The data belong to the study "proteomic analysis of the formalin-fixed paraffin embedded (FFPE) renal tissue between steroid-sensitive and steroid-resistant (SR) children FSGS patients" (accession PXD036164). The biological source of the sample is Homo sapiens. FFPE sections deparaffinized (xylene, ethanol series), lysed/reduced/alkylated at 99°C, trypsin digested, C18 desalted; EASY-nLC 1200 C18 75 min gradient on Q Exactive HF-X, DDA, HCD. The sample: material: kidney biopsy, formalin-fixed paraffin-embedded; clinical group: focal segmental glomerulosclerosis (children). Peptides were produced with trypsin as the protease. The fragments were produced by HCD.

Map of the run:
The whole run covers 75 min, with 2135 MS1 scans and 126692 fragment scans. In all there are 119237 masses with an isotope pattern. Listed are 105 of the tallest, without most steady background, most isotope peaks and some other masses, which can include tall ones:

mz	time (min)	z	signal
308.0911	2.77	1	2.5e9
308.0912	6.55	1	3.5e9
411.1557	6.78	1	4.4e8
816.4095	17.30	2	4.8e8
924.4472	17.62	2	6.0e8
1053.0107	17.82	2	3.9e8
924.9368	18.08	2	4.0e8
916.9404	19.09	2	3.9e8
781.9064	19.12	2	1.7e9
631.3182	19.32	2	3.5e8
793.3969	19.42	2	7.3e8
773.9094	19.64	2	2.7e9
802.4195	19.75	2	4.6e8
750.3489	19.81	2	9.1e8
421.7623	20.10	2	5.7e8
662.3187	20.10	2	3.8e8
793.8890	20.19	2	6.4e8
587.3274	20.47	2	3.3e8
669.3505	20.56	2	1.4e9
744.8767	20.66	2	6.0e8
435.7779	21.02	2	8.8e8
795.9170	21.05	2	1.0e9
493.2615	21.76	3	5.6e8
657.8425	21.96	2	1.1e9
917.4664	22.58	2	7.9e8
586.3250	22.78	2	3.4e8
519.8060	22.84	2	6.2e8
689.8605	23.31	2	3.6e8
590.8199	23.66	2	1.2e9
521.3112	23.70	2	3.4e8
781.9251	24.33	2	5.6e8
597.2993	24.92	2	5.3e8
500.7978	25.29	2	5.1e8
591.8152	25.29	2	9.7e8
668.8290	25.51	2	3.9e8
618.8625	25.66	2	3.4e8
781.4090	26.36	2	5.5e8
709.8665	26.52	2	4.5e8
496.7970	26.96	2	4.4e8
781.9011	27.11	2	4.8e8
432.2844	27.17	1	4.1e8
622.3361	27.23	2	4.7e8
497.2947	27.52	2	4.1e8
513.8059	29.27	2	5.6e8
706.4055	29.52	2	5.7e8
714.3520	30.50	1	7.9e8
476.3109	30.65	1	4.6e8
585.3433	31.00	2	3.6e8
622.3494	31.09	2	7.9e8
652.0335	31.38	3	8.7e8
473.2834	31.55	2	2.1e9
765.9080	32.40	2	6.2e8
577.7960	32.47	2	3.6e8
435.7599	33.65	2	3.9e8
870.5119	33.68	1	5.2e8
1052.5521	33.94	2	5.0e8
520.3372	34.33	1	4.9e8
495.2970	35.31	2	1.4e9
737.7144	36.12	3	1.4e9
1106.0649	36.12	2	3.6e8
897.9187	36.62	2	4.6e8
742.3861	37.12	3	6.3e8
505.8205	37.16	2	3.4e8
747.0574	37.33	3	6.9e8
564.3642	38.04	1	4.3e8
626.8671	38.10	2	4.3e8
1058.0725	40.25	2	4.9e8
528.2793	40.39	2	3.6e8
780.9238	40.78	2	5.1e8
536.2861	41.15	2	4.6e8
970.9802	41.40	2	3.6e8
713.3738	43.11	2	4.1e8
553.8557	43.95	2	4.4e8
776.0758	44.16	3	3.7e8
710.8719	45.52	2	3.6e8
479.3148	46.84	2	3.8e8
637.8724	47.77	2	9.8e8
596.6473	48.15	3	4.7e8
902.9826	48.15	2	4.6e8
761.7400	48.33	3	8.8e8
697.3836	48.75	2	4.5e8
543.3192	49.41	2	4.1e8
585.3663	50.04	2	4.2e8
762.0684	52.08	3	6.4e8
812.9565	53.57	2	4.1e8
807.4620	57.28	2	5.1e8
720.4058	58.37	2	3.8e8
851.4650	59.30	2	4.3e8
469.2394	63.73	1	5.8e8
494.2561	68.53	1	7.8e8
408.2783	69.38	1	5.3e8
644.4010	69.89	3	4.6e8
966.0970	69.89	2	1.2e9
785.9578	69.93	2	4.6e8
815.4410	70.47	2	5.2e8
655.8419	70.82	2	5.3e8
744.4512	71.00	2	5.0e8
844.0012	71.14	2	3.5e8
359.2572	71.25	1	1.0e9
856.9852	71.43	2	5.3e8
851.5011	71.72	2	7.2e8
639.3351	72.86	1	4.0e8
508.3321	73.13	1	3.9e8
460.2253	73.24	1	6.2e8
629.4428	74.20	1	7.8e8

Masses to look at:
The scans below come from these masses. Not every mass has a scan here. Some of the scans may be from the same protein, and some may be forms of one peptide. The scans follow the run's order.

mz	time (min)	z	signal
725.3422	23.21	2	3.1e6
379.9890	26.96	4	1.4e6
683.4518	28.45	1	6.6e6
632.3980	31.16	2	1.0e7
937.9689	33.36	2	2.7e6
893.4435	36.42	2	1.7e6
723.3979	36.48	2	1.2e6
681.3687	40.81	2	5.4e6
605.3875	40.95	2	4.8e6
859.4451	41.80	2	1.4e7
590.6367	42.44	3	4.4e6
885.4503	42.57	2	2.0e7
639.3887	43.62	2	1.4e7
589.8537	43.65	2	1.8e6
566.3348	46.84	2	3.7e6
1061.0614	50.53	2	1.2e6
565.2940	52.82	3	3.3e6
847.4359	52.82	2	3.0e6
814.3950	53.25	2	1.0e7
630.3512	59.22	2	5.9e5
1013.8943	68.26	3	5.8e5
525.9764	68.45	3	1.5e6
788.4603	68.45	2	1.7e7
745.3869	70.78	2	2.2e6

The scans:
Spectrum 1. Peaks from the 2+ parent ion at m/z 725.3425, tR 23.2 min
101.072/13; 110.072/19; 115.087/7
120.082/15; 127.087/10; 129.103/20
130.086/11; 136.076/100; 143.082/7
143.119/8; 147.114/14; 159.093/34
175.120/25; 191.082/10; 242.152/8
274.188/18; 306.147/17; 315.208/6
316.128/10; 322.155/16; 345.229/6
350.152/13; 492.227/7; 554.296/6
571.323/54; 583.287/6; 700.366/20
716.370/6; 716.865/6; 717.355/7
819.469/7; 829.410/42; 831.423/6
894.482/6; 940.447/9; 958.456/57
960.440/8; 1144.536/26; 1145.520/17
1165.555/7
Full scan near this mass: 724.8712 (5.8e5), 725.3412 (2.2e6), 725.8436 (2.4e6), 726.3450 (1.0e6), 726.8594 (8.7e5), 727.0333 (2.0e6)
Sequence: AAYWEEEPAEVR (confidence 0.99)
From: SEC23-interacting protein (SEC23IP, Q9Y6Y8)
Fragment ions:
101.072/13 [unknown]; 110.072/19 [unknown]; 115.087/7 [a_2+]
120.082/15 [unknown]; 127.087/10 [unknown]; 129.103/20 [unknown]
130.086/11 [unknown]; 136.076/100 [immonium Y]; 143.082/7 [b_2+]
143.119/8 [unknown]; 147.114/14 [unknown]; 159.093/34 [immonium W]
175.120/25 [y_1+]; 191.082/10 [unknown]; 242.152/8 [unknown]
274.188/18 [y_2+]; 306.147/17 [b_3+]; 315.208/6 [unknown]
316.128/10 [int(WE)]; 322.155/16 [int(YW-CO)]; 345.229/6 [unknown]
350.152/13 [int(YW)]; 492.227/7 [b_4+]; 554.296/6 [y_5-NH3+]
571.323/54 [y_5+]; 583.287/6 [unknown]; 700.366/20 [y_6+]
716.370/6 [unknown]; 716.865/6 [unknown]; 717.355/7 [unknown]
819.469/7 [unknown]; 829.410/42 [y_7+]; 831.423/6 [unknown]
894.482/6 [unknown]; 940.447/9 [y_8-H2O+]; 958.456/57 [y_8+]
960.440/8 [unknown]; 1144.536/26 [y_9+]; 1145.520/17 [unknown]
1165.555/7 [unknown]

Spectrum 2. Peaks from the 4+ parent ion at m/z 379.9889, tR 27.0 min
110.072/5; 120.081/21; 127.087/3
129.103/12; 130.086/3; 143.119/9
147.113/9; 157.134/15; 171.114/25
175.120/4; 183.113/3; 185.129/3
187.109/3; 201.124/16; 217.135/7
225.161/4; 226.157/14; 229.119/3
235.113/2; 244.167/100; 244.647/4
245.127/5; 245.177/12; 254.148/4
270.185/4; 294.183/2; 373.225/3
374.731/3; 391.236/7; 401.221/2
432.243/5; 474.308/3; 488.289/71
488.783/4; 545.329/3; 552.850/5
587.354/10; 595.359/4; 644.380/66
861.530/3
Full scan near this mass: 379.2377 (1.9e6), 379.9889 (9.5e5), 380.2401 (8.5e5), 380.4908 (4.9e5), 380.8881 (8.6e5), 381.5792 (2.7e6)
Sequence: ALDLNLK(me)HQILPK (confidence 0.35)
From: Cytochrome b-c1 complex subunit 7 (UQCRB, P14927), if the peptide is right
Fragment ions:
110.072/5 [immonium H]; 120.081/21 [unknown]; 127.087/3 [unknown]
129.103/12 [y_1-H2O+]; 130.086/3 [y_1-NH3+]; 143.119/9 [unknown]
147.113/9 [y_1+]; 157.134/15 [a_2+]; 171.114/25 [unknown]
175.120/4 [unknown]; 183.113/3 [unknown]; 185.129/3 [b_2+]
187.109/3 [unknown]; 201.124/16 [unknown]; 217.135/7 [unknown]
225.161/4 [unknown]; 226.157/14 [y_2-H2O+]; 229.119/3 [unknown]
235.113/2 [unknown]; 244.167/100 [y_2+]; 244.647/4 [unknown]
245.127/5 [unknown]; 245.177/12 [unknown]; 254.148/4 [unknown]
270.185/4 [unknown]; 294.183/2 [unknown]; 373.225/3 [unknown]
374.731/3 [unknown]; 391.236/7 [unknown]; 401.221/2 [unknown]
432.243/5 [unknown]; 474.308/3 [unknown]; 488.289/71 [unknown]
488.783/4 [unknown]; 545.329/3 [unknown]; 552.850/5 [y_9++]
587.354/10 [unknown]; 595.359/4 [unknown]; 644.380/66 [unknown]
861.530/3 [unknown]

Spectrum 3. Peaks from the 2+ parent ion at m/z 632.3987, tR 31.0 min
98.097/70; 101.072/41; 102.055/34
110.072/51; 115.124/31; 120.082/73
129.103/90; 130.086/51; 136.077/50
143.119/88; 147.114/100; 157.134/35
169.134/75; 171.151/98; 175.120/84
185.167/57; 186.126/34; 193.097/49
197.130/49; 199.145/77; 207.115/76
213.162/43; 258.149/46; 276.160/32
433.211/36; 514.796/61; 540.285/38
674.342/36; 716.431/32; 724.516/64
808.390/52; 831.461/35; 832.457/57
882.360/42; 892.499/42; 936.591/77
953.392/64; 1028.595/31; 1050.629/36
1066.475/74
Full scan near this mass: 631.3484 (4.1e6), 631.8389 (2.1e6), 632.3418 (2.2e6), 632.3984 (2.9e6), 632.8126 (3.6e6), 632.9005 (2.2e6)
Sequence: K(me)ANPDLPILIR (confidence 0.40)
From: NADH dehydrogenase [ubiquinone] 1 alpha subcomplex subunit 2 (NDUFA2, O43678), if the peptide is right
Fragment ions:
98.097/70 [unknown]; 101.072/41 [unknown]; 102.055/34 [unknown]
110.072/51 [unknown]; 115.124/31 [a_1+]; 120.082/73 [unknown]
129.103/90 [unknown]; 130.086/51 [unknown]; 136.077/50 [unknown]
143.119/88 [unknown]; 147.114/100 [unknown]; 157.134/35 [unknown]
169.134/75 [unknown]; 171.151/98 [unknown]; 175.120/84 [y_1+]
185.167/57 [unknown]; 186.126/34 [unknown]; 193.097/49 [unknown]
197.130/49 [b_2-NH3+]; 199.145/77 [unknown]; 207.115/76 [unknown]
213.162/43 [unknown]; 258.149/46 [unknown]; 276.160/32 [unknown]
433.211/36 [unknown]; 514.796/61 [unknown]; 540.285/38 [b_5+]
674.342/36 [unknown]; 716.431/32 [unknown]; 724.516/64 [y_6+]
808.390/52 [unknown]; 831.461/35 [unknown]; 832.457/57 [unknown]
882.360/42 [unknown]; 892.499/42 [unknown]; 936.591/77 [y_8+]
953.392/64 [unknown]; 1028.595/31 [unknown]; 1050.629/36 [y_9+]
1066.475/74 [unknown]

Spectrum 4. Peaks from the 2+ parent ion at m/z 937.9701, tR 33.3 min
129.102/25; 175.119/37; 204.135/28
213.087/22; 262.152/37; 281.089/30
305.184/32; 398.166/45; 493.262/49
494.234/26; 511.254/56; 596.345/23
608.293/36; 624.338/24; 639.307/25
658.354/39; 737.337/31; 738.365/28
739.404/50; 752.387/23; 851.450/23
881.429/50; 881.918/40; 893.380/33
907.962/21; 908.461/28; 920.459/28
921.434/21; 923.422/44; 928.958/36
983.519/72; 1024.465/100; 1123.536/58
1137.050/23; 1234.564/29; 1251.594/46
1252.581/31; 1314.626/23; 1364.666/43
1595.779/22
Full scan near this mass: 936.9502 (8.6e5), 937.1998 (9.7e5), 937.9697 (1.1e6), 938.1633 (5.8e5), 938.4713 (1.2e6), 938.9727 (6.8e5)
Sequence: LPDGQLQVTWEDSTTGK (confidence 0.99)
From: Thioredoxin reductase 2, mitochondrial (TXNRD2, Q9NNW7)
Fragment ions:
129.102/25 [y_1-H2O+]; 175.119/37 [unknown]; 204.135/28 [y_2+]
213.087/22 [int(PD)]; 262.152/37 [unknown]; 281.089/30 [unknown]
305.184/32 [y_3+]; 398.166/45 [int(PDGQ)]; 493.262/49 [y_5+]
494.234/26 [b_5-NH3+]; 511.254/56 [b_5+]; 596.345/23 [a_6+]
608.293/36 [y_6+]; 624.338/24 [b_6+]; 639.307/25 [unknown]
658.354/39 [unknown]; 737.337/31 [y_7+]; 738.365/28 [y_13-NH3++]
739.404/50 [unknown]; 752.387/23 [b_7+]; 851.450/23 [unknown]
881.429/50 [y_16++]; 881.918/40 [unknown]; 893.380/33 [unknown]
907.962/21 [unknown]; 908.461/28 [unknown]; 920.459/28 [unknown]
921.434/21 [unknown]; 923.422/44 [y_8+]; 928.958/36 [precursor-H2O++]
983.519/72 [unknown]; 1024.465/100 [y_9+]; 1123.536/58 [y_10+]
1137.050/23 [unknown]; 1234.564/29 [y_11-NH3+]; 1251.594/46 [y_11+]
1252.581/31 [unknown]; 1314.626/23 [unknown]; 1364.666/43 [y_12+]
1595.779/22 [unknown]

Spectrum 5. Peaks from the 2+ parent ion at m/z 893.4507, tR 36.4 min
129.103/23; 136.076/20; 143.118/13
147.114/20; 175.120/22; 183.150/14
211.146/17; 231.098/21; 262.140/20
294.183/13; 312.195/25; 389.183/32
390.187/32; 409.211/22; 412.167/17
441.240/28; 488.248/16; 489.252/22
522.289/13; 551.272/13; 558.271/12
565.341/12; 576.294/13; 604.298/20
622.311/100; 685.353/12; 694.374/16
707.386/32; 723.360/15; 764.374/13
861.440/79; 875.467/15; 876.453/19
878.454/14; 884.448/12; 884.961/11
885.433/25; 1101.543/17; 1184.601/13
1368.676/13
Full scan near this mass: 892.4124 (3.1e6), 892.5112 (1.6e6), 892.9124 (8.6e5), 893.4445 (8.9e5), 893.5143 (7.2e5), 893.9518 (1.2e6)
Sequence: K(me)M(ox)GAPESGLAEYLFDK (confidence 0.35)
From: Ferritin heavy chain (FTH1, P02794), if the peptide is right
Fragment ions:
129.103/23 [y_1-H2O+]; 136.076/20 [immonium Y]; 143.118/13 [unknown]
147.114/20 [y_1+]; 175.120/22 [unknown]; 183.150/14 [unknown]
211.146/17 [unknown]; 231.098/21 [unknown]; 262.140/20 [y_2+]
294.183/13 [unknown]; 312.195/25 [unknown]; 389.183/32 [unknown]
390.187/32 [unknown]; 409.211/22 [y_3+]; 412.167/17 [unknown]
441.240/28 [unknown]; 488.248/16 [unknown]; 489.252/22 [unknown]
522.289/13 [y_4+]; 551.272/13 [b_11++]; 558.271/12 [unknown]
565.341/12 [unknown]; 576.294/13 [unknown]; 604.298/20 [unknown]
622.311/100 [unknown]; 685.353/12 [y_5+]; 694.374/16 [unknown]
707.386/32 [unknown]; 723.360/15 [unknown]; 764.374/13 [unknown]
861.440/79 [precursor-CH4SO++]; 875.467/15 [unknown]; 876.453/19 [unknown]
878.454/14 [unknown]; 884.448/12 [precursor-H2O++]; 884.961/11 [unknown]
885.433/25 [y_7+]; 1101.543/17 [b_11+]; 1184.601/13 [unknown]
1368.676/13 [y_12+]

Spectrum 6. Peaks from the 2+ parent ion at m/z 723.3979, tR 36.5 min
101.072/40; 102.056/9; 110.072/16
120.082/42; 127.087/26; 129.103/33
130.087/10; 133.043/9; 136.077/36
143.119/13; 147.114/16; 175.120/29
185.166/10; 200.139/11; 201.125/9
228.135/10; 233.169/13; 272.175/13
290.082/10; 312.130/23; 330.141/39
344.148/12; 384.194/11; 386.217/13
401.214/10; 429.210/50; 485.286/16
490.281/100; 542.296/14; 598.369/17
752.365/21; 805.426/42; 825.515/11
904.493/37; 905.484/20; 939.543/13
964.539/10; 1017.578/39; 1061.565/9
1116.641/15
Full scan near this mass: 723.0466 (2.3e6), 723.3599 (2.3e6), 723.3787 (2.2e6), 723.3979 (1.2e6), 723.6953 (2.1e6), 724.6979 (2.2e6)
Sequence: (cam)-GSQVLVTVDPAFR (confidence 0.70)
From: Pyruvate kinase PKLR (PKLR, P30613), if the peptide is right
Fragment ions:
101.072/40 [immonium Q]; 102.056/9 [unknown]; 110.072/16 [unknown]
120.082/42 [immonium F]; 127.087/26 [unknown]; 129.103/33 [unknown]
130.087/10 [unknown]; 133.043/9 [unknown]; 136.077/36 [unknown]
143.119/13 [unknown]; 147.114/16 [unknown]; 175.120/29 [y_1+]
185.166/10 [unknown]; 200.139/11 [int(QV-CO)]; 201.125/9 [int(VT)]
228.135/10 [int(QV)]; 233.169/13 [unknown]; 272.175/13 [unknown]
290.082/10 [unknown]; 312.130/23 [b_3-H2O+]; 330.141/39 [b_3+]
344.148/12 [unknown]; 384.194/11 [unknown]; 386.217/13 [unknown]
401.214/10 [a_4+]; 429.210/50 [b_4+]; 485.286/16 [unknown]
490.281/100 [y_4+]; 542.296/14 [b_5+]; 598.369/17 [unknown]
752.365/21 [unknown]; 805.426/42 [y_7+]; 825.515/11 [unknown]
904.493/37 [y_8+]; 905.484/20 [unknown]; 939.543/13 [unknown]
964.539/10 [unknown]; 1017.578/39 [y_9+]; 1061.565/9 [unknown]
1116.641/15 [y_10+]

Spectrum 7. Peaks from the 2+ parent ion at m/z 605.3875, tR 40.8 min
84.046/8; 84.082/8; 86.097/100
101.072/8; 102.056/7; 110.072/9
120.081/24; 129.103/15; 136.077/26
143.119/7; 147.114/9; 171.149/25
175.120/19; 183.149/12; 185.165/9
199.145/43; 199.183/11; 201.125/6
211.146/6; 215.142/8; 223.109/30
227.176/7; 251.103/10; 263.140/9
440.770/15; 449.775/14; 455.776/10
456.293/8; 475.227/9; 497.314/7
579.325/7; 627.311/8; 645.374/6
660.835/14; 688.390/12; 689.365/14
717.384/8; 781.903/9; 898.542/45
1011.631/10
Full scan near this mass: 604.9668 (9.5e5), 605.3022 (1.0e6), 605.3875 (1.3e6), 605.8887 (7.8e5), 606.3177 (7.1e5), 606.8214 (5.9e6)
Sequence: VVLRPRGKER (confidence 0.90)
From: LysM and putative peptidoglycan-binding domain-containing protein 4 (LYSMD4, Q5XG99)
Fragment ions:
84.046/8 [immonium E-H2O]; 84.082/8 [immonium K-NH3]; 86.097/100 [immonium L/I]
101.072/8 [unknown]; 102.056/7 [immonium E]; 110.072/9 [unknown]
120.081/24 [unknown]; 129.103/15 [unknown]; 136.077/26 [unknown]
143.119/7 [unknown]; 147.114/9 [unknown]; 171.149/25 [a_2+]
175.120/19 [y_1+]; 183.149/12 [unknown]; 185.165/9 [unknown]
199.145/43 [b_2+]; 199.183/11 [unknown]; 201.125/6 [unknown]
211.146/6 [unknown]; 215.142/8 [unknown]; 223.109/30 [unknown]
227.176/7 [unknown]; 251.103/10 [unknown]; 263.140/9 [unknown]
440.770/15 [y_7-H2O++]; 449.775/14 [y_7++]; 455.776/10 [unknown]
456.293/8 [unknown]; 475.227/9 [unknown]; 497.314/7 [y_8-H2O++]
579.325/7 [unknown]; 627.311/8 [unknown]; 645.374/6 [y_5+]
660.835/14 [unknown]; 688.390/12 [unknown]; 689.365/14 [unknown]
717.384/8 [unknown]; 781.903/9 [unknown]; 898.542/45 [y_7+]
1011.631/10 [y_8+]

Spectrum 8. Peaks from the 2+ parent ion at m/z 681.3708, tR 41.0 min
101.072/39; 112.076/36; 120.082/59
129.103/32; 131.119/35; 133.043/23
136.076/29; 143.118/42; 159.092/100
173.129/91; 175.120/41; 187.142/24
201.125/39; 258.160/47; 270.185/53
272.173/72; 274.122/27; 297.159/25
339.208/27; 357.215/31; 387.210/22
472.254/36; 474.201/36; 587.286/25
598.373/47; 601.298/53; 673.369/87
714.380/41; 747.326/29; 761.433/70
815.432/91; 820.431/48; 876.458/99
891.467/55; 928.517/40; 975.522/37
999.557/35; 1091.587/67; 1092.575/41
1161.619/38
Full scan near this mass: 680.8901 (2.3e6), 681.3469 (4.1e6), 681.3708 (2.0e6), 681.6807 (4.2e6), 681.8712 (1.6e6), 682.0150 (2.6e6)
Sequence: TVWVDYPNIVR (confidence 0.99)
From: Pyruvate kinase PKLR (PKLR, P30613)
Fragment ions:
101.072/39 [unknown]; 112.076/36 [unknown]; 120.082/59 [unknown]
129.103/32 [unknown]; 131.119/35 [unknown]; 133.043/23 [unknown]
136.076/29 [immonium Y]; 143.118/42 [unknown]; 159.092/100 [immonium W]
173.129/91 [a_2+]; 175.120/41 [y_1+]; 187.142/24 [unknown]
201.125/39 [b_2+]; 258.160/47 [unknown]; 270.185/53 [unknown]
272.173/72 [unknown]; 274.122/27 [unknown]; 297.159/25 [unknown]
339.208/27 [unknown]; 357.215/31 [unknown]; 387.210/22 [b_3+]
472.254/36 [unknown]; 474.201/36 [unknown]; 587.286/25 [unknown]
598.373/47 [y_5+]; 601.298/53 [b_5+]; 673.369/87 [unknown]
714.380/41 [unknown]; 747.326/29 [unknown]; 761.433/70 [y_6+]
815.432/91 [unknown]; 820.431/48 [unknown]; 876.458/99 [y_7+]
891.467/55 [unknown]; 928.517/40 [unknown]; 975.522/37 [y_8+]
999.557/35 [unknown]; 1091.587/67 [unknown]; 1092.575/41 [unknown]
1161.619/38 [y_9+]

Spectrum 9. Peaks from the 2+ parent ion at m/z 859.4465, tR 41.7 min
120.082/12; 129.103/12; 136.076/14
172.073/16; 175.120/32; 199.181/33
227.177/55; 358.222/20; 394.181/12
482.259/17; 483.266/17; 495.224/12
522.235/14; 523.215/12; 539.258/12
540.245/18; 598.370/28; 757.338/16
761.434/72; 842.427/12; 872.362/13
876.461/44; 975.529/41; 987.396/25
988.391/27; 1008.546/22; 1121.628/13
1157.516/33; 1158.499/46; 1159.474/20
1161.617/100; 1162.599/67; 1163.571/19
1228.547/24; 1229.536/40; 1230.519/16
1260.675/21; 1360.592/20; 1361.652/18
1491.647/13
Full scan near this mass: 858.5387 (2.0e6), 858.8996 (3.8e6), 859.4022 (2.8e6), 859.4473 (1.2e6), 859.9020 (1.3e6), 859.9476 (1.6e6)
Against scan 8, this peptide measures about 356.15 Da heavier. The peaks in common include that scan's y_1+, y_5+, y_6+, y_7+, y_8+ and y_9+.
Sequence: GNANTVWVDYPNIVR (confidence 0.99)
From: Pyruvate kinase PKLR (PKLR, P30613)
Fragment ions:
120.082/12 [unknown]; 129.103/12 [unknown]; 136.076/14 [immonium Y]
172.073/16 [b_2+]; 175.120/32 [y_1+]; 199.181/33 [unknown]
227.177/55 [unknown]; 358.222/20 [unknown]; 394.181/12 [unknown]
482.259/17 [unknown]; 483.266/17 [unknown]; 495.224/12 [unknown]
522.235/14 [unknown]; 523.215/12 [unknown]; 539.258/12 [b_6-H2O+]
540.245/18 [b_6-NH3+]; 598.370/28 [y_5+]; 757.338/16 [unknown]
761.434/72 [y_6+]; 842.427/12 [b_8+]; 872.362/13 [unknown]
876.461/44 [y_7+]; 975.529/41 [y_8+]; 987.396/25 [unknown]
988.391/27 [unknown]; 1008.546/22 [unknown]; 1121.628/13 [unknown]
1157.516/33 [unknown]; 1158.499/46 [unknown]; 1159.474/20 [unknown]
1161.617/100 [y_9+]; 1162.599/67 [unknown]; 1163.571/19 [unknown]
1228.547/24 [unknown]; 1229.536/40 [unknown]; 1230.519/16 [unknown]
1260.675/21 [y_10+]; 1360.592/20 [unknown]; 1361.652/18 [unknown]
1491.647/13 [unknown]

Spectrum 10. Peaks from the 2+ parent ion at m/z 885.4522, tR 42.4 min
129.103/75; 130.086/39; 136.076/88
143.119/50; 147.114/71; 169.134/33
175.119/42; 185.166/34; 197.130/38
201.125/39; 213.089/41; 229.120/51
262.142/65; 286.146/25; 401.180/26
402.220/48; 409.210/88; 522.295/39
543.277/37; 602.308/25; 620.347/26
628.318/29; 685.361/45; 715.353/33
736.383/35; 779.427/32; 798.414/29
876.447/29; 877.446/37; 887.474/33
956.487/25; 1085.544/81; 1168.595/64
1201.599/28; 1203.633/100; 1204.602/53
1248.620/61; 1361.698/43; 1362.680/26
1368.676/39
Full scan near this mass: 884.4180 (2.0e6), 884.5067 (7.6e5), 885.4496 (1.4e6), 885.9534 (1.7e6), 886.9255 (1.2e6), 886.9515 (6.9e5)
Sequence: K(me)MGAPESGLAEYLFDK (confidence 0.85)
From: Ferritin heavy chain (FTH1, P02794)
Fragment ions:
129.103/75 [y_1-H2O+]; 130.086/39 [y_1-NH3+]; 136.076/88 [immonium Y]
143.119/50 [unknown]; 147.114/71 [y_1+]; 169.134/33 [unknown]
175.119/42 [unknown]; 185.166/34 [unknown]; 197.130/38 [unknown]
201.125/39 [unknown]; 213.089/41 [unknown]; 229.120/51 [unknown]
262.142/65 [y_2+]; 286.146/25 [unknown]; 401.180/26 [unknown]
402.220/48 [b_4+]; 409.210/88 [y_3+]; 522.295/39 [y_4+]
543.277/37 [b_11++]; 602.308/25 [unknown]; 620.347/26 [unknown]
628.318/29 [b_6+]; 685.361/45 [y_5+]; 715.353/33 [b_7+]
736.383/35 [unknown]; 779.427/32 [unknown]; 798.414/29 [unknown]
876.447/29 [precursor-H2O++]; 877.446/37 [unknown]; 887.474/33 [unknown]
956.487/25 [b_10+]; 1085.544/81 [b_11+]; 1168.595/64 [unknown]
1201.599/28 [unknown]; 1203.633/100 [unknown]; 1204.602/53 [unknown]
1248.620/61 [unknown]; 1361.698/43 [b_13+]; 1362.680/26 [unknown]
1368.676/39 [y_12+]

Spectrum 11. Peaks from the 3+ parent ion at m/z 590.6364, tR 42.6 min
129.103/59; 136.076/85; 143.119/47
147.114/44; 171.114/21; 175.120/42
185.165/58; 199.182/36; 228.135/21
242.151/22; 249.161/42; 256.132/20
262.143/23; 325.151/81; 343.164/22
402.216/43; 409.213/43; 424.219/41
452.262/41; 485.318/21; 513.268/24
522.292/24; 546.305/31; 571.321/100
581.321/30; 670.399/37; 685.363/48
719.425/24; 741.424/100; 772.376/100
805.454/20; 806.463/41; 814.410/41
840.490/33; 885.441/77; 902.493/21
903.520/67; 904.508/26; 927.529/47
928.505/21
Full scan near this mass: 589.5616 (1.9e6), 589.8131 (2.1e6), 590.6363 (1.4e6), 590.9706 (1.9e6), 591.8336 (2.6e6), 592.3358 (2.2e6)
Same neutral mass as scan 10, at another charge and at about the same time. The peaks in common include that scan's b_4+, y_1+, y_2+, y_3+, y_4+ and y_5+.
Sequence: K(me)MGAPESGLAEYLFDK (confidence 0.85)
From: Ferritin heavy chain (FTH1, P02794)
Fragment ions:
129.103/59 [y_1-H2O+]; 136.076/85 [immonium Y]; 143.119/47 [unknown]
147.114/44 [y_1+]; 171.114/21 [unknown]; 175.120/42 [unknown]
185.165/58 [unknown]; 199.182/36 [unknown]; 228.135/21 [unknown]
242.151/22 [int(GLA)]; 249.161/42 [unknown]; 256.132/20 [unknown]
262.143/23 [y_2+]; 325.151/81 [unknown]; 343.164/22 [unknown]
402.216/43 [b_4+]; 409.213/43 [y_3+]; 424.219/41 [unknown]
452.262/41 [unknown]; 485.318/21 [unknown]; 513.268/24 [unknown]
522.292/24 [y_4+]; 546.305/31 [unknown]; 571.321/100 [unknown]
581.321/30 [unknown]; 670.399/37 [unknown]; 685.363/48 [y_5+]
719.425/24 [unknown]; 741.424/100 [unknown]; 772.376/100 [b_8+]
805.454/20 [unknown]; 806.463/41 [unknown]; 814.410/41 [y_6+]
840.490/33 [unknown]; 885.441/77 [b_9+]; 902.493/21 [unknown]
903.520/67 [unknown]; 904.508/26 [unknown]; 927.529/47 [unknown]
928.505/21 [unknown]

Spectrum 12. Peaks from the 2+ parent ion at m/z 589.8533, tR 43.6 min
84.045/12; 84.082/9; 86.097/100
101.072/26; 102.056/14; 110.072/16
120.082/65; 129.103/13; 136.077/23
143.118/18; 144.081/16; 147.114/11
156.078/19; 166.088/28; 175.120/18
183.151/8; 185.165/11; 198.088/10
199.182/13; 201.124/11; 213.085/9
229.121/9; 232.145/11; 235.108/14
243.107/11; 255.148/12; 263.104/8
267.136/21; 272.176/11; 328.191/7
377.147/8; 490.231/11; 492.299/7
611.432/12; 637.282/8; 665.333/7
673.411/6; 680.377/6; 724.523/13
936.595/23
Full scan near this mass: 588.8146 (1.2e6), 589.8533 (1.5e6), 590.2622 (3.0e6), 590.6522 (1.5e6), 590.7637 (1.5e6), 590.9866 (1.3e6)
Sequence: (cam)-ANPDLPILIR (confidence 0.40)
From: NADH dehydrogenase [ubiquinone] 1 alpha subcomplex subunit 2 (NDUFA2, O43678), if the peptide is right
Fragment ions:
84.045/12 [unknown]; 84.082/9 [unknown]; 86.097/100 [immonium L/I]
101.072/26 [a_1+]; 102.056/14 [unknown]; 110.072/16 [unknown]
120.082/65 [unknown]; 129.103/13 [unknown]; 136.077/23 [unknown]
143.118/18 [unknown]; 144.081/16 [unknown]; 147.114/11 [unknown]
156.078/19 [unknown]; 166.088/28 [unknown]; 175.120/18 [y_1+]
183.151/8 [unknown]; 185.165/11 [unknown]; 198.088/10 [unknown]
199.182/13 [unknown]; 201.124/11 [unknown]; 213.085/9 [unknown]
229.121/9 [unknown]; 232.145/11 [unknown]; 235.108/14 [unknown]
243.107/11 [b_2+]; 255.148/12 [unknown]; 263.104/8 [unknown]
267.136/21 [unknown]; 272.176/11 [unknown]; 328.191/7 [unknown]
377.147/8 [unknown]; 490.231/11 [unknown]; 492.299/7 [unknown]
611.432/12 [y_5+]; 637.282/8 [unknown]; 665.333/7 [b_6+]
673.411/6 [unknown]; 680.377/6 [unknown]; 724.523/13 [y_6+]
936.595/23 [y_8+]

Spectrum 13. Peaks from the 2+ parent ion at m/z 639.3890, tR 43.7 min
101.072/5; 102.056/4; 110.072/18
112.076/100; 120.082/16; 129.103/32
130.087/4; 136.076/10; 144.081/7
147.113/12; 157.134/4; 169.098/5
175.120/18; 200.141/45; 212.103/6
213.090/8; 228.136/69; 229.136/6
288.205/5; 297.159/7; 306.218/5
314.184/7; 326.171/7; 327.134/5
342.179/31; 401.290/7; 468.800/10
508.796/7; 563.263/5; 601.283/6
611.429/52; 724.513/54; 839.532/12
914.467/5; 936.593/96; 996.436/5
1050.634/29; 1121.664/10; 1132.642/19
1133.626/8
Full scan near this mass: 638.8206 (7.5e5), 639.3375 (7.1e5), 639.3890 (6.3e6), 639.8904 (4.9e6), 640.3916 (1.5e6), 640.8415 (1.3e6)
Sequence: K(fo)ANPDLPILIR (confidence 0.85)
From: NADH dehydrogenase [ubiquinone] 1 alpha subcomplex subunit 2 (NDUFA2, O43678)
Fragment ions:
101.072/5 [unknown]; 102.056/4 [unknown]; 110.072/18 [unknown]
112.076/100 [unknown]; 120.082/16 [unknown]; 129.103/32 [a_1+]
130.087/4 [unknown]; 136.076/10 [unknown]; 144.081/7 [unknown]
147.113/12 [unknown]; 157.134/4 [unknown]; 169.098/5 [unknown]
175.120/18 [y_1+]; 200.141/45 [a_2+]; 212.103/6 [int(NP)]
213.090/8 [int(PD)]; 228.136/69 [b_2+]; 229.136/6 [unknown]
288.205/5 [y_2+]; 297.159/7 [unknown]; 306.218/5 [y_5++]
314.184/7 [a_3+]; 326.171/7 [int(PDL)]; 327.134/5 [int(NPD)]
342.179/31 [b_3+]; 401.290/7 [y_3+]; 468.800/10 [y_8++]
508.796/7 [unknown]; 563.263/5 [unknown]; 601.283/6 [unknown]
611.429/52 [y_5+]; 724.513/54 [y_6+]; 839.532/12 [y_7+]
914.467/5 [unknown]; 936.593/96 [y_8+]; 996.436/5 [unknown]
1050.634/29 [y_9+]; 1121.664/10 [y_10+]; 1132.642/19 [unknown]
1133.626/8 [unknown]

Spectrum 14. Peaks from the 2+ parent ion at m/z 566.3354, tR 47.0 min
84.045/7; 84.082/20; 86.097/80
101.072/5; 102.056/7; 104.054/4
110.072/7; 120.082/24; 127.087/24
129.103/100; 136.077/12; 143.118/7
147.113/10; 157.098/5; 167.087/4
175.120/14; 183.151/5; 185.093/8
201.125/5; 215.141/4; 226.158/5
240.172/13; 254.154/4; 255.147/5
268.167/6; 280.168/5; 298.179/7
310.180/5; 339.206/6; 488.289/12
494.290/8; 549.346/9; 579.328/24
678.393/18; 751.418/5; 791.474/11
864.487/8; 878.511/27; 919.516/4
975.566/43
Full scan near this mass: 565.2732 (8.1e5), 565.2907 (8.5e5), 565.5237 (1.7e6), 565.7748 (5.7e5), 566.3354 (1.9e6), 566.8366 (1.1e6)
Sequence: (cam)-VPSLVGSFIR (confidence 0.85)
From: Glutathione S-transferase omega-1 (GSTO1, P78417)
Fragment ions:
84.045/7 [unknown]; 84.082/20 [unknown]; 86.097/80 [immonium L/I]
101.072/5 [unknown]; 102.056/7 [unknown]; 104.054/4 [unknown]
110.072/7 [unknown]; 120.082/24 [immonium F]; 127.087/24 [unknown]
129.103/100 [a_1+]; 136.077/12 [unknown]; 143.118/7 [unknown]
147.113/10 [unknown]; 157.098/5 [b_1+]; 167.087/4 [unknown]
175.120/14 [y_1+]; 183.151/5 [unknown]; 185.093/8 [int(PS)]
201.125/5 [int(SL)]; 215.141/4 [unknown]; 226.158/5 [a_2+]
240.172/13 [unknown]; 254.154/4 [b_2+]; 255.147/5 [unknown]
268.167/6 [unknown]; 280.168/5 [int(PSL-H2O)]; 298.179/7 [int(PSL)]
310.180/5 [unknown]; 339.206/6 [unknown]; 488.289/12 [y_9++]
494.290/8 [unknown]; 549.346/9 [unknown]; 579.328/24 [y_5+]
678.393/18 [y_6+]; 751.418/5 [unknown]; 791.474/11 [y_7+]
864.487/8 [unknown]; 878.511/27 [y_8+]; 919.516/4 [unknown]
975.566/43 [y_9+]

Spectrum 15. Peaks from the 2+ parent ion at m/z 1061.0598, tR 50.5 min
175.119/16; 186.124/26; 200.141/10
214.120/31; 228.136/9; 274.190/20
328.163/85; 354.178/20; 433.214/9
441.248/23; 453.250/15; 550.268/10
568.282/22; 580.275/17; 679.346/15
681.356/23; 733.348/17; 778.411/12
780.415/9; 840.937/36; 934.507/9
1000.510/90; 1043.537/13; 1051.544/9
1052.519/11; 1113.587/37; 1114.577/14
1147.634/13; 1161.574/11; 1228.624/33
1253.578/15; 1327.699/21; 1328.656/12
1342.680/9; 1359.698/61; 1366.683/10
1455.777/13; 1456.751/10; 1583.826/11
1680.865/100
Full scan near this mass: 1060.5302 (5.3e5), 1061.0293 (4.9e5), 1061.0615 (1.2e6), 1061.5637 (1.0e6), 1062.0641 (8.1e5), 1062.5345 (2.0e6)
Sequence: (cam)-GVNLPGAQVDLPGLSEQDVR (confidence 0.70)
From: Pyruvate kinase PKLR (PKLR, P30613), if the peptide is right
Fragment ions:
175.119/16 [y_1+]; 186.124/26 [a_2+]; 200.141/10 [int(NL-CO)]
214.120/31 [b_2+]; 228.136/9 [int(NL)]; 274.190/20 [y_2+]
328.163/85 [b_3+]; 354.178/20 [int(PGAQ)]; 433.214/9 [unknown]
441.248/23 [b_4+]; 453.250/15 [int(PGAQV)]; 550.268/10 [unknown]
568.282/22 [unknown]; 580.275/17 [unknown]; 679.346/15 [unknown]
681.356/23 [unknown]; 733.348/17 [y_6+]; 778.411/12 [unknown]
780.415/9 [unknown]; 840.937/36 [y_16++]; 934.507/9 [unknown]
1000.510/90 [y_9+]; 1043.537/13 [unknown]; 1051.544/9 [unknown]
1052.519/11 [unknown]; 1113.587/37 [y_10+]; 1114.577/14 [unknown]
1147.634/13 [unknown]; 1161.574/11 [unknown]; 1228.624/33 [y_11+]
1253.578/15 [unknown]; 1327.699/21 [y_12+]; 1328.656/12 [unknown]
1342.680/9 [unknown]; 1359.698/61 [unknown]; 1366.683/10 [unknown]
1455.777/13 [unknown]; 1456.751/10 [unknown]; 1583.826/11 [y_15+]
1680.865/100 [y_16+]

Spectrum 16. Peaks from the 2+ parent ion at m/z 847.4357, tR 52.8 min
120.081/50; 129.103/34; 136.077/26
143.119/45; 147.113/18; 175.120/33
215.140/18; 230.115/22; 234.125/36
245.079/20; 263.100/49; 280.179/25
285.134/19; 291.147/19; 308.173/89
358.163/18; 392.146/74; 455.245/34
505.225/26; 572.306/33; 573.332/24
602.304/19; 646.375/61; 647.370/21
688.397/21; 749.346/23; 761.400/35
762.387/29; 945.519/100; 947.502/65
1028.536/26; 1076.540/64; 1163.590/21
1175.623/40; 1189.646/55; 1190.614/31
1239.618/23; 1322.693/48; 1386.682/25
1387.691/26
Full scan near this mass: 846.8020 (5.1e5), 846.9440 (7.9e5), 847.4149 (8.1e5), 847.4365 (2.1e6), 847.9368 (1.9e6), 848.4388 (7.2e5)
Sequence: FDEILEVSDGIMVAR (confidence 0.99)
From: Pyruvate kinase PKLR (PKLR, P30613)
Fragment ions:
120.081/50 [immonium F]; 129.103/34 [unknown]; 136.077/26 [unknown]
143.119/45 [unknown]; 147.113/18 [unknown]; 175.120/33 [y_1+]
215.140/18 [unknown]; 230.115/22 [unknown]; 234.125/36 [unknown]
245.079/20 [unknown]; 263.100/49 [b_2+]; 280.179/25 [unknown]
285.134/19 [unknown]; 291.147/19 [unknown]; 308.173/89 [unknown]
358.163/18 [int(DEI)]; 392.146/74 [b_3+]; 455.245/34 [unknown]
505.225/26 [b_4+]; 572.306/33 [unknown]; 573.332/24 [unknown]
602.304/19 [unknown]; 646.375/61 [y_6+]; 647.370/21 [unknown]
688.397/21 [unknown]; 749.346/23 [unknown]; 761.400/35 [y_7+]
762.387/29 [unknown]; 945.519/100 [unknown]; 947.502/65 [y_9+]
1028.536/26 [unknown]; 1076.540/64 [y_10+]; 1163.590/21 [unknown]
1175.623/40 [unknown]; 1189.646/55 [y_11+]; 1190.614/31 [unknown]
1239.618/23 [unknown]; 1322.693/48 [unknown]; 1386.682/25 [unknown]
1387.691/26 [unknown]

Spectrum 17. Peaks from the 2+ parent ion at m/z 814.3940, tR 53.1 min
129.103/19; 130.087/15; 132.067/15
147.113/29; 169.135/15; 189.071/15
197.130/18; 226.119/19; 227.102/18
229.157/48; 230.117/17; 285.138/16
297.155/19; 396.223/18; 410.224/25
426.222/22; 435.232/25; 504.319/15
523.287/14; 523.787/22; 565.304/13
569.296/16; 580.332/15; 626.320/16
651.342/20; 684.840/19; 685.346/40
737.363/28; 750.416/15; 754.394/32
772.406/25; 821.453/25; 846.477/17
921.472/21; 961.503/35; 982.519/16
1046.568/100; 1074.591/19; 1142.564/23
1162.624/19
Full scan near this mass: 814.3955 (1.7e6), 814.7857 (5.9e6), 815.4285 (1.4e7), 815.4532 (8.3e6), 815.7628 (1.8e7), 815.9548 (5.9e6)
Sequence: MGAPESGLAEYLFDK (confidence 0.90)
From: Ferritin heavy chain (FTH1, P02794)
Fragment ions:
129.103/19 [y_1-H2O+]; 130.087/15 [y_1-NH3+]; 132.067/15 [unknown]
147.113/29 [y_1+]; 169.135/15 [unknown]; 189.071/15 [b_2+]
197.130/18 [unknown]; 226.119/19 [unknown]; 227.102/18 [unknown]
229.157/48 [unknown]; 230.117/17 [unknown]; 285.138/16 [unknown]
297.155/19 [unknown]; 396.223/18 [unknown]; 410.224/25 [unknown]
426.222/22 [unknown]; 435.232/25 [unknown]; 504.319/15 [unknown]
523.287/14 [unknown]; 523.787/22 [unknown]; 565.304/13 [unknown]
569.296/16 [unknown]; 580.332/15 [unknown]; 626.320/16 [unknown]
651.342/20 [unknown]; 684.840/19 [y_12++]; 685.346/40 [y_5+]
737.363/28 [unknown]; 750.416/15 [unknown]; 754.394/32 [unknown]
772.406/25 [unknown]; 821.453/25 [unknown]; 846.477/17 [unknown]
921.472/21 [unknown]; 961.503/35 [unknown]; 982.519/16 [unknown]
1046.568/100 [unknown]; 1074.591/19 [unknown]; 1142.564/23 [y_10+]
1162.624/19 [unknown]
Likely interfering peptide: HFVTISSPLATQIPQAVGAAYAAK (3+, m/z 814.45): b_2+ 285.14, y_5+ 523.29, y_8+ 750.42, b_7+ 772.41, y_9+ 821.45, y_11+ 1046.57

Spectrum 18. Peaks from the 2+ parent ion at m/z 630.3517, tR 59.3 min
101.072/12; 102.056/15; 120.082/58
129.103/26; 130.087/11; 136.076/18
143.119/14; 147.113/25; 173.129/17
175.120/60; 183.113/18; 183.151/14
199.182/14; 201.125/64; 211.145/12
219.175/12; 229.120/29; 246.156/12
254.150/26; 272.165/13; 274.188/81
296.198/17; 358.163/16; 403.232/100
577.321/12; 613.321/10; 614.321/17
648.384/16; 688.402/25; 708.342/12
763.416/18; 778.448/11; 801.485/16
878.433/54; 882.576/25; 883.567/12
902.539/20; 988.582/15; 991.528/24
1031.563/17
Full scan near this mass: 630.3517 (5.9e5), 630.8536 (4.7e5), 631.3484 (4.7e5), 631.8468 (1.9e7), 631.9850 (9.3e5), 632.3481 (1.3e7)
Sequence: DIETLSELLAR (confidence 0.99)
From: Laminin subunit gamma-3 (LAMC3, Q9Y6N6)
Fragment ions:
101.072/12 [unknown]; 102.056/15 [immonium E]; 120.082/58 [unknown]
129.103/26 [unknown]; 130.087/11 [unknown]; 136.076/18 [unknown]
143.119/14 [unknown]; 147.113/25 [unknown]; 173.129/17 [unknown]
175.120/60 [y_1+]; 183.113/18 [unknown]; 183.151/14 [unknown]
199.182/14 [unknown]; 201.125/64 [a_2+]; 211.145/12 [unknown]
219.175/12 [unknown]; 229.120/29 [b_2+]; 246.156/12 [y_2+]
254.150/26 [unknown]; 272.165/13 [unknown]; 274.188/81 [unknown]
296.198/17 [unknown]; 358.163/16 [b_3+]; 403.232/100 [unknown]
577.321/12 [unknown]; 613.321/10 [unknown]; 614.321/17 [unknown]
648.384/16 [unknown]; 688.402/25 [y_6+]; 708.342/12 [unknown]
763.416/18 [unknown]; 778.448/11 [unknown]; 801.485/16 [y_7+]
878.433/54 [unknown]; 882.576/25 [unknown]; 883.567/12 [unknown]
902.539/20 [y_8+]; 988.582/15 [unknown]; 991.528/24 [unknown]
1031.563/17 [y_9+]

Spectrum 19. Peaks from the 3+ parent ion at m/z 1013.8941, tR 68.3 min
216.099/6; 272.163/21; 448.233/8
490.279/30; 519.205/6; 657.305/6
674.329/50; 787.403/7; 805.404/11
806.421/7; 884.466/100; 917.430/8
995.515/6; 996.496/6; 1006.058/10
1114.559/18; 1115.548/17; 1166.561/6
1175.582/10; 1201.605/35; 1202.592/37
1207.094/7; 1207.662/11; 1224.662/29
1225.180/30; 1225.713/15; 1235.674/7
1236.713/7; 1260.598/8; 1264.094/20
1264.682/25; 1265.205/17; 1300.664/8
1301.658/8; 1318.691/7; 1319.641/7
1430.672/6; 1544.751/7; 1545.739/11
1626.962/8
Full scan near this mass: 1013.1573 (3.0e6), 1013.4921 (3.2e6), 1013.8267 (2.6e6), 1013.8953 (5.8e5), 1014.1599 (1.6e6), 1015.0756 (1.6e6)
Sequence: not identified

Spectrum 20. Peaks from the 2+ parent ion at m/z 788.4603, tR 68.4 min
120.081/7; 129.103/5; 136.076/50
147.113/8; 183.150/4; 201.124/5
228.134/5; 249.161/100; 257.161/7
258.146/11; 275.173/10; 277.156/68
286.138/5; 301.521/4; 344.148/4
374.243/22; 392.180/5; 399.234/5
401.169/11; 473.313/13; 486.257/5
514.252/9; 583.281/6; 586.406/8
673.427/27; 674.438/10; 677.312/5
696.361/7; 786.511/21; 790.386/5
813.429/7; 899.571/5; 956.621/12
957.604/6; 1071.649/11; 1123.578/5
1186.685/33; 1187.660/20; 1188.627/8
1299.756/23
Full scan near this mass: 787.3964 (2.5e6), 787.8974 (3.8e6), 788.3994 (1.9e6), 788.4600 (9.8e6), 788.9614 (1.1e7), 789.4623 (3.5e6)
Sequence: IYIDDGLISLVVQK (confidence 0.99)
From: Pyruvate kinase PKLR (PKLR, P30613)
Fragment ions:
120.081/7 [unknown]; 129.103/5 [y_1-H2O+]; 136.076/50 [immonium Y]
147.113/8 [y_1+]; 183.150/4 [unknown]; 201.124/5 [int(IS)]
228.134/5 [int(VQ)]; 249.161/100 [a_2+]; 257.161/7 [y_2-H2O+]
258.146/11 [y_2-NH3+]; 275.173/10 [y_2+]; 277.156/68 [b_2+]
286.138/5 [unknown]; 301.521/4 [unknown]; 344.148/4 [int(IDD)]
374.243/22 [y_3+]; 392.180/5 [unknown]; 399.234/5 [unknown]
401.169/11 [int(IDDG)]; 473.313/13 [y_4+]; 486.257/5 [unknown]
514.252/9 [unknown]; 583.281/6 [unknown]; 586.406/8 [unknown]
673.427/27 [y_6+]; 674.438/10 [unknown]; 677.312/5 [b_6+]
696.361/7 [unknown]; 786.511/21 [y_7+]; 790.386/5 [unknown]
813.429/7 [unknown]; 899.571/5 [unknown]; 956.621/12 [y_9+]
957.604/6 [unknown]; 1071.649/11 [y_10+]; 1123.578/5 [unknown]
1186.685/33 [y_11+]; 1187.660/20 [unknown]; 1188.627/8 [unknown]
1299.756/23 [y_12+]

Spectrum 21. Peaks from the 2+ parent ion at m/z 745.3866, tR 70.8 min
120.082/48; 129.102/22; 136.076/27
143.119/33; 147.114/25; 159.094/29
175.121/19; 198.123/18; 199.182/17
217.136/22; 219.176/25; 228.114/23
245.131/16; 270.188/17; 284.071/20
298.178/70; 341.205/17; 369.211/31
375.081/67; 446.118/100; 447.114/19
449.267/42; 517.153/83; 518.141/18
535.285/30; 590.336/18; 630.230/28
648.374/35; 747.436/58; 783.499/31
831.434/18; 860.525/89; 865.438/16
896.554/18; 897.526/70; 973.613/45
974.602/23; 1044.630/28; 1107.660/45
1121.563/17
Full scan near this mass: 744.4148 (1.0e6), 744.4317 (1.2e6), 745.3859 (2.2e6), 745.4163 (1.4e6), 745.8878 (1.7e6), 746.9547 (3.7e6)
Sequence: C(pyrocam)C(cam)AAAIIVLTTTGR (confidence 0.75)
From: Pyruvate kinase PKLR (PKLR, P30613), if the peptide is right
Fragment ions:
120.082/48 [unknown]; 129.102/22 [unknown]; 136.076/27 [unknown]
143.119/33 [unknown]; 147.114/25 [unknown]; 159.094/29 [unknown]
175.121/19 [y_1+]; 198.123/18 [unknown]; 199.182/17 [unknown]
217.136/22 [unknown]; 219.176/25 [unknown]; 228.114/23 [unknown]
245.131/16 [unknown]; 270.188/17 [unknown]; 284.071/20 [unknown]
298.178/70 [unknown]; 341.205/17 [unknown]; 369.211/31 [unknown]
375.081/67 [b_3+]; 446.118/100 [b_4+]; 447.114/19 [unknown]
449.267/42 [unknown]; 517.153/83 [b_5+]; 518.141/18 [unknown]
535.285/30 [y_5+]; 590.336/18 [unknown]; 630.230/28 [b_6+]
648.374/35 [y_6+]; 747.436/58 [y_7+]; 783.499/31 [unknown]
831.434/18 [unknown]; 860.525/89 [y_8+]; 865.438/16 [unknown]
896.554/18 [unknown]; 897.526/70 [unknown]; 973.613/45 [y_9+]
974.602/23 [unknown]; 1044.630/28 [y_10+]; 1107.660/45 [unknown]
1121.563/17 [unknown]

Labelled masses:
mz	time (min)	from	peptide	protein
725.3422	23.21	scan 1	AAYWEEEPAEVR	SEC23IP
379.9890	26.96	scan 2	ALDLNLK(me)HQILPK (only a guess)	UQCRB, if the peptide is right
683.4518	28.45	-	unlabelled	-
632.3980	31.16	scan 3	K(me)ANPDLPILIR (only a guess)	NDUFA2, if the peptide is right
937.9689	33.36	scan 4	LPDGQLQVTWEDSTTGK	TXNRD2
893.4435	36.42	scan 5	K(me)M(ox)GAPESGLAEYLFDK (only a guess)	FTH1, if the peptide is right
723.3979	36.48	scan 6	(cam)-GSQVLVTVDPAFR (uncertain)	PKLR, if the peptide is right
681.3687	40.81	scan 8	TVWVDYPNIVR	PKLR
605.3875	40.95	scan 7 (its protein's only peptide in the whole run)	VVLRPRGKER	LYSMD4 (rests on one peptide)
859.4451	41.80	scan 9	GNANTVWVDYPNIVR	PKLR
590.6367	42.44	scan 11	K(me)MGAPESGLAEYLFDK	FTH1
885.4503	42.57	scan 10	K(me)MGAPESGLAEYLFDK	FTH1
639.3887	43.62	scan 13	K(fo)ANPDLPILIR	NDUFA2
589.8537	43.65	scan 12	(cam)-ANPDLPILIR (only a guess)	NDUFA2, if the peptide is right
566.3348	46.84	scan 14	(cam)-VPSLVGSFIR	GSTO1
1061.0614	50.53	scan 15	(cam)-GVNLPGAQVDLPGLSEQDVR (uncertain)	PKLR, if the peptide is right
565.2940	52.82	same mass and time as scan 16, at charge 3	FDEILEVSDGIMVAR	PKLR
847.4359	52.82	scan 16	FDEILEVSDGIMVAR	PKLR
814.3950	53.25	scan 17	MGAPESGLAEYLFDK	FTH1
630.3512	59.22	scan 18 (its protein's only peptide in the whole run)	DIETLSELLAR	LAMC3 (rests on one peptide)
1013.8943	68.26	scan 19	unlabelled	-
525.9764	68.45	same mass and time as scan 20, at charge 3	IYIDDGLISLVVQK	PKLR
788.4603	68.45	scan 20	IYIDDGLISLVVQK	PKLR
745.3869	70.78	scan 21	C(pyrocam)C(cam)AAAIIVLTTTGR (uncertain)	PKLR, if the peptide is right

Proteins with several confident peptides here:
- Scans 8, 9, 16 and 20: 4 peptides of Pyruvate kinase PKLR (PKLR, P30613). These scans cover residues 195-209, 217-230 and 323-337 of its 574 residues. Scans 6, 15 and 21 may belong here too.
- Scans 10, 11 and 17: 2 peptides of Ferritin heavy chain (FTH1, P02794). These scans cover residues 158-173 of its 183 residues. Scan 5 may belong here too.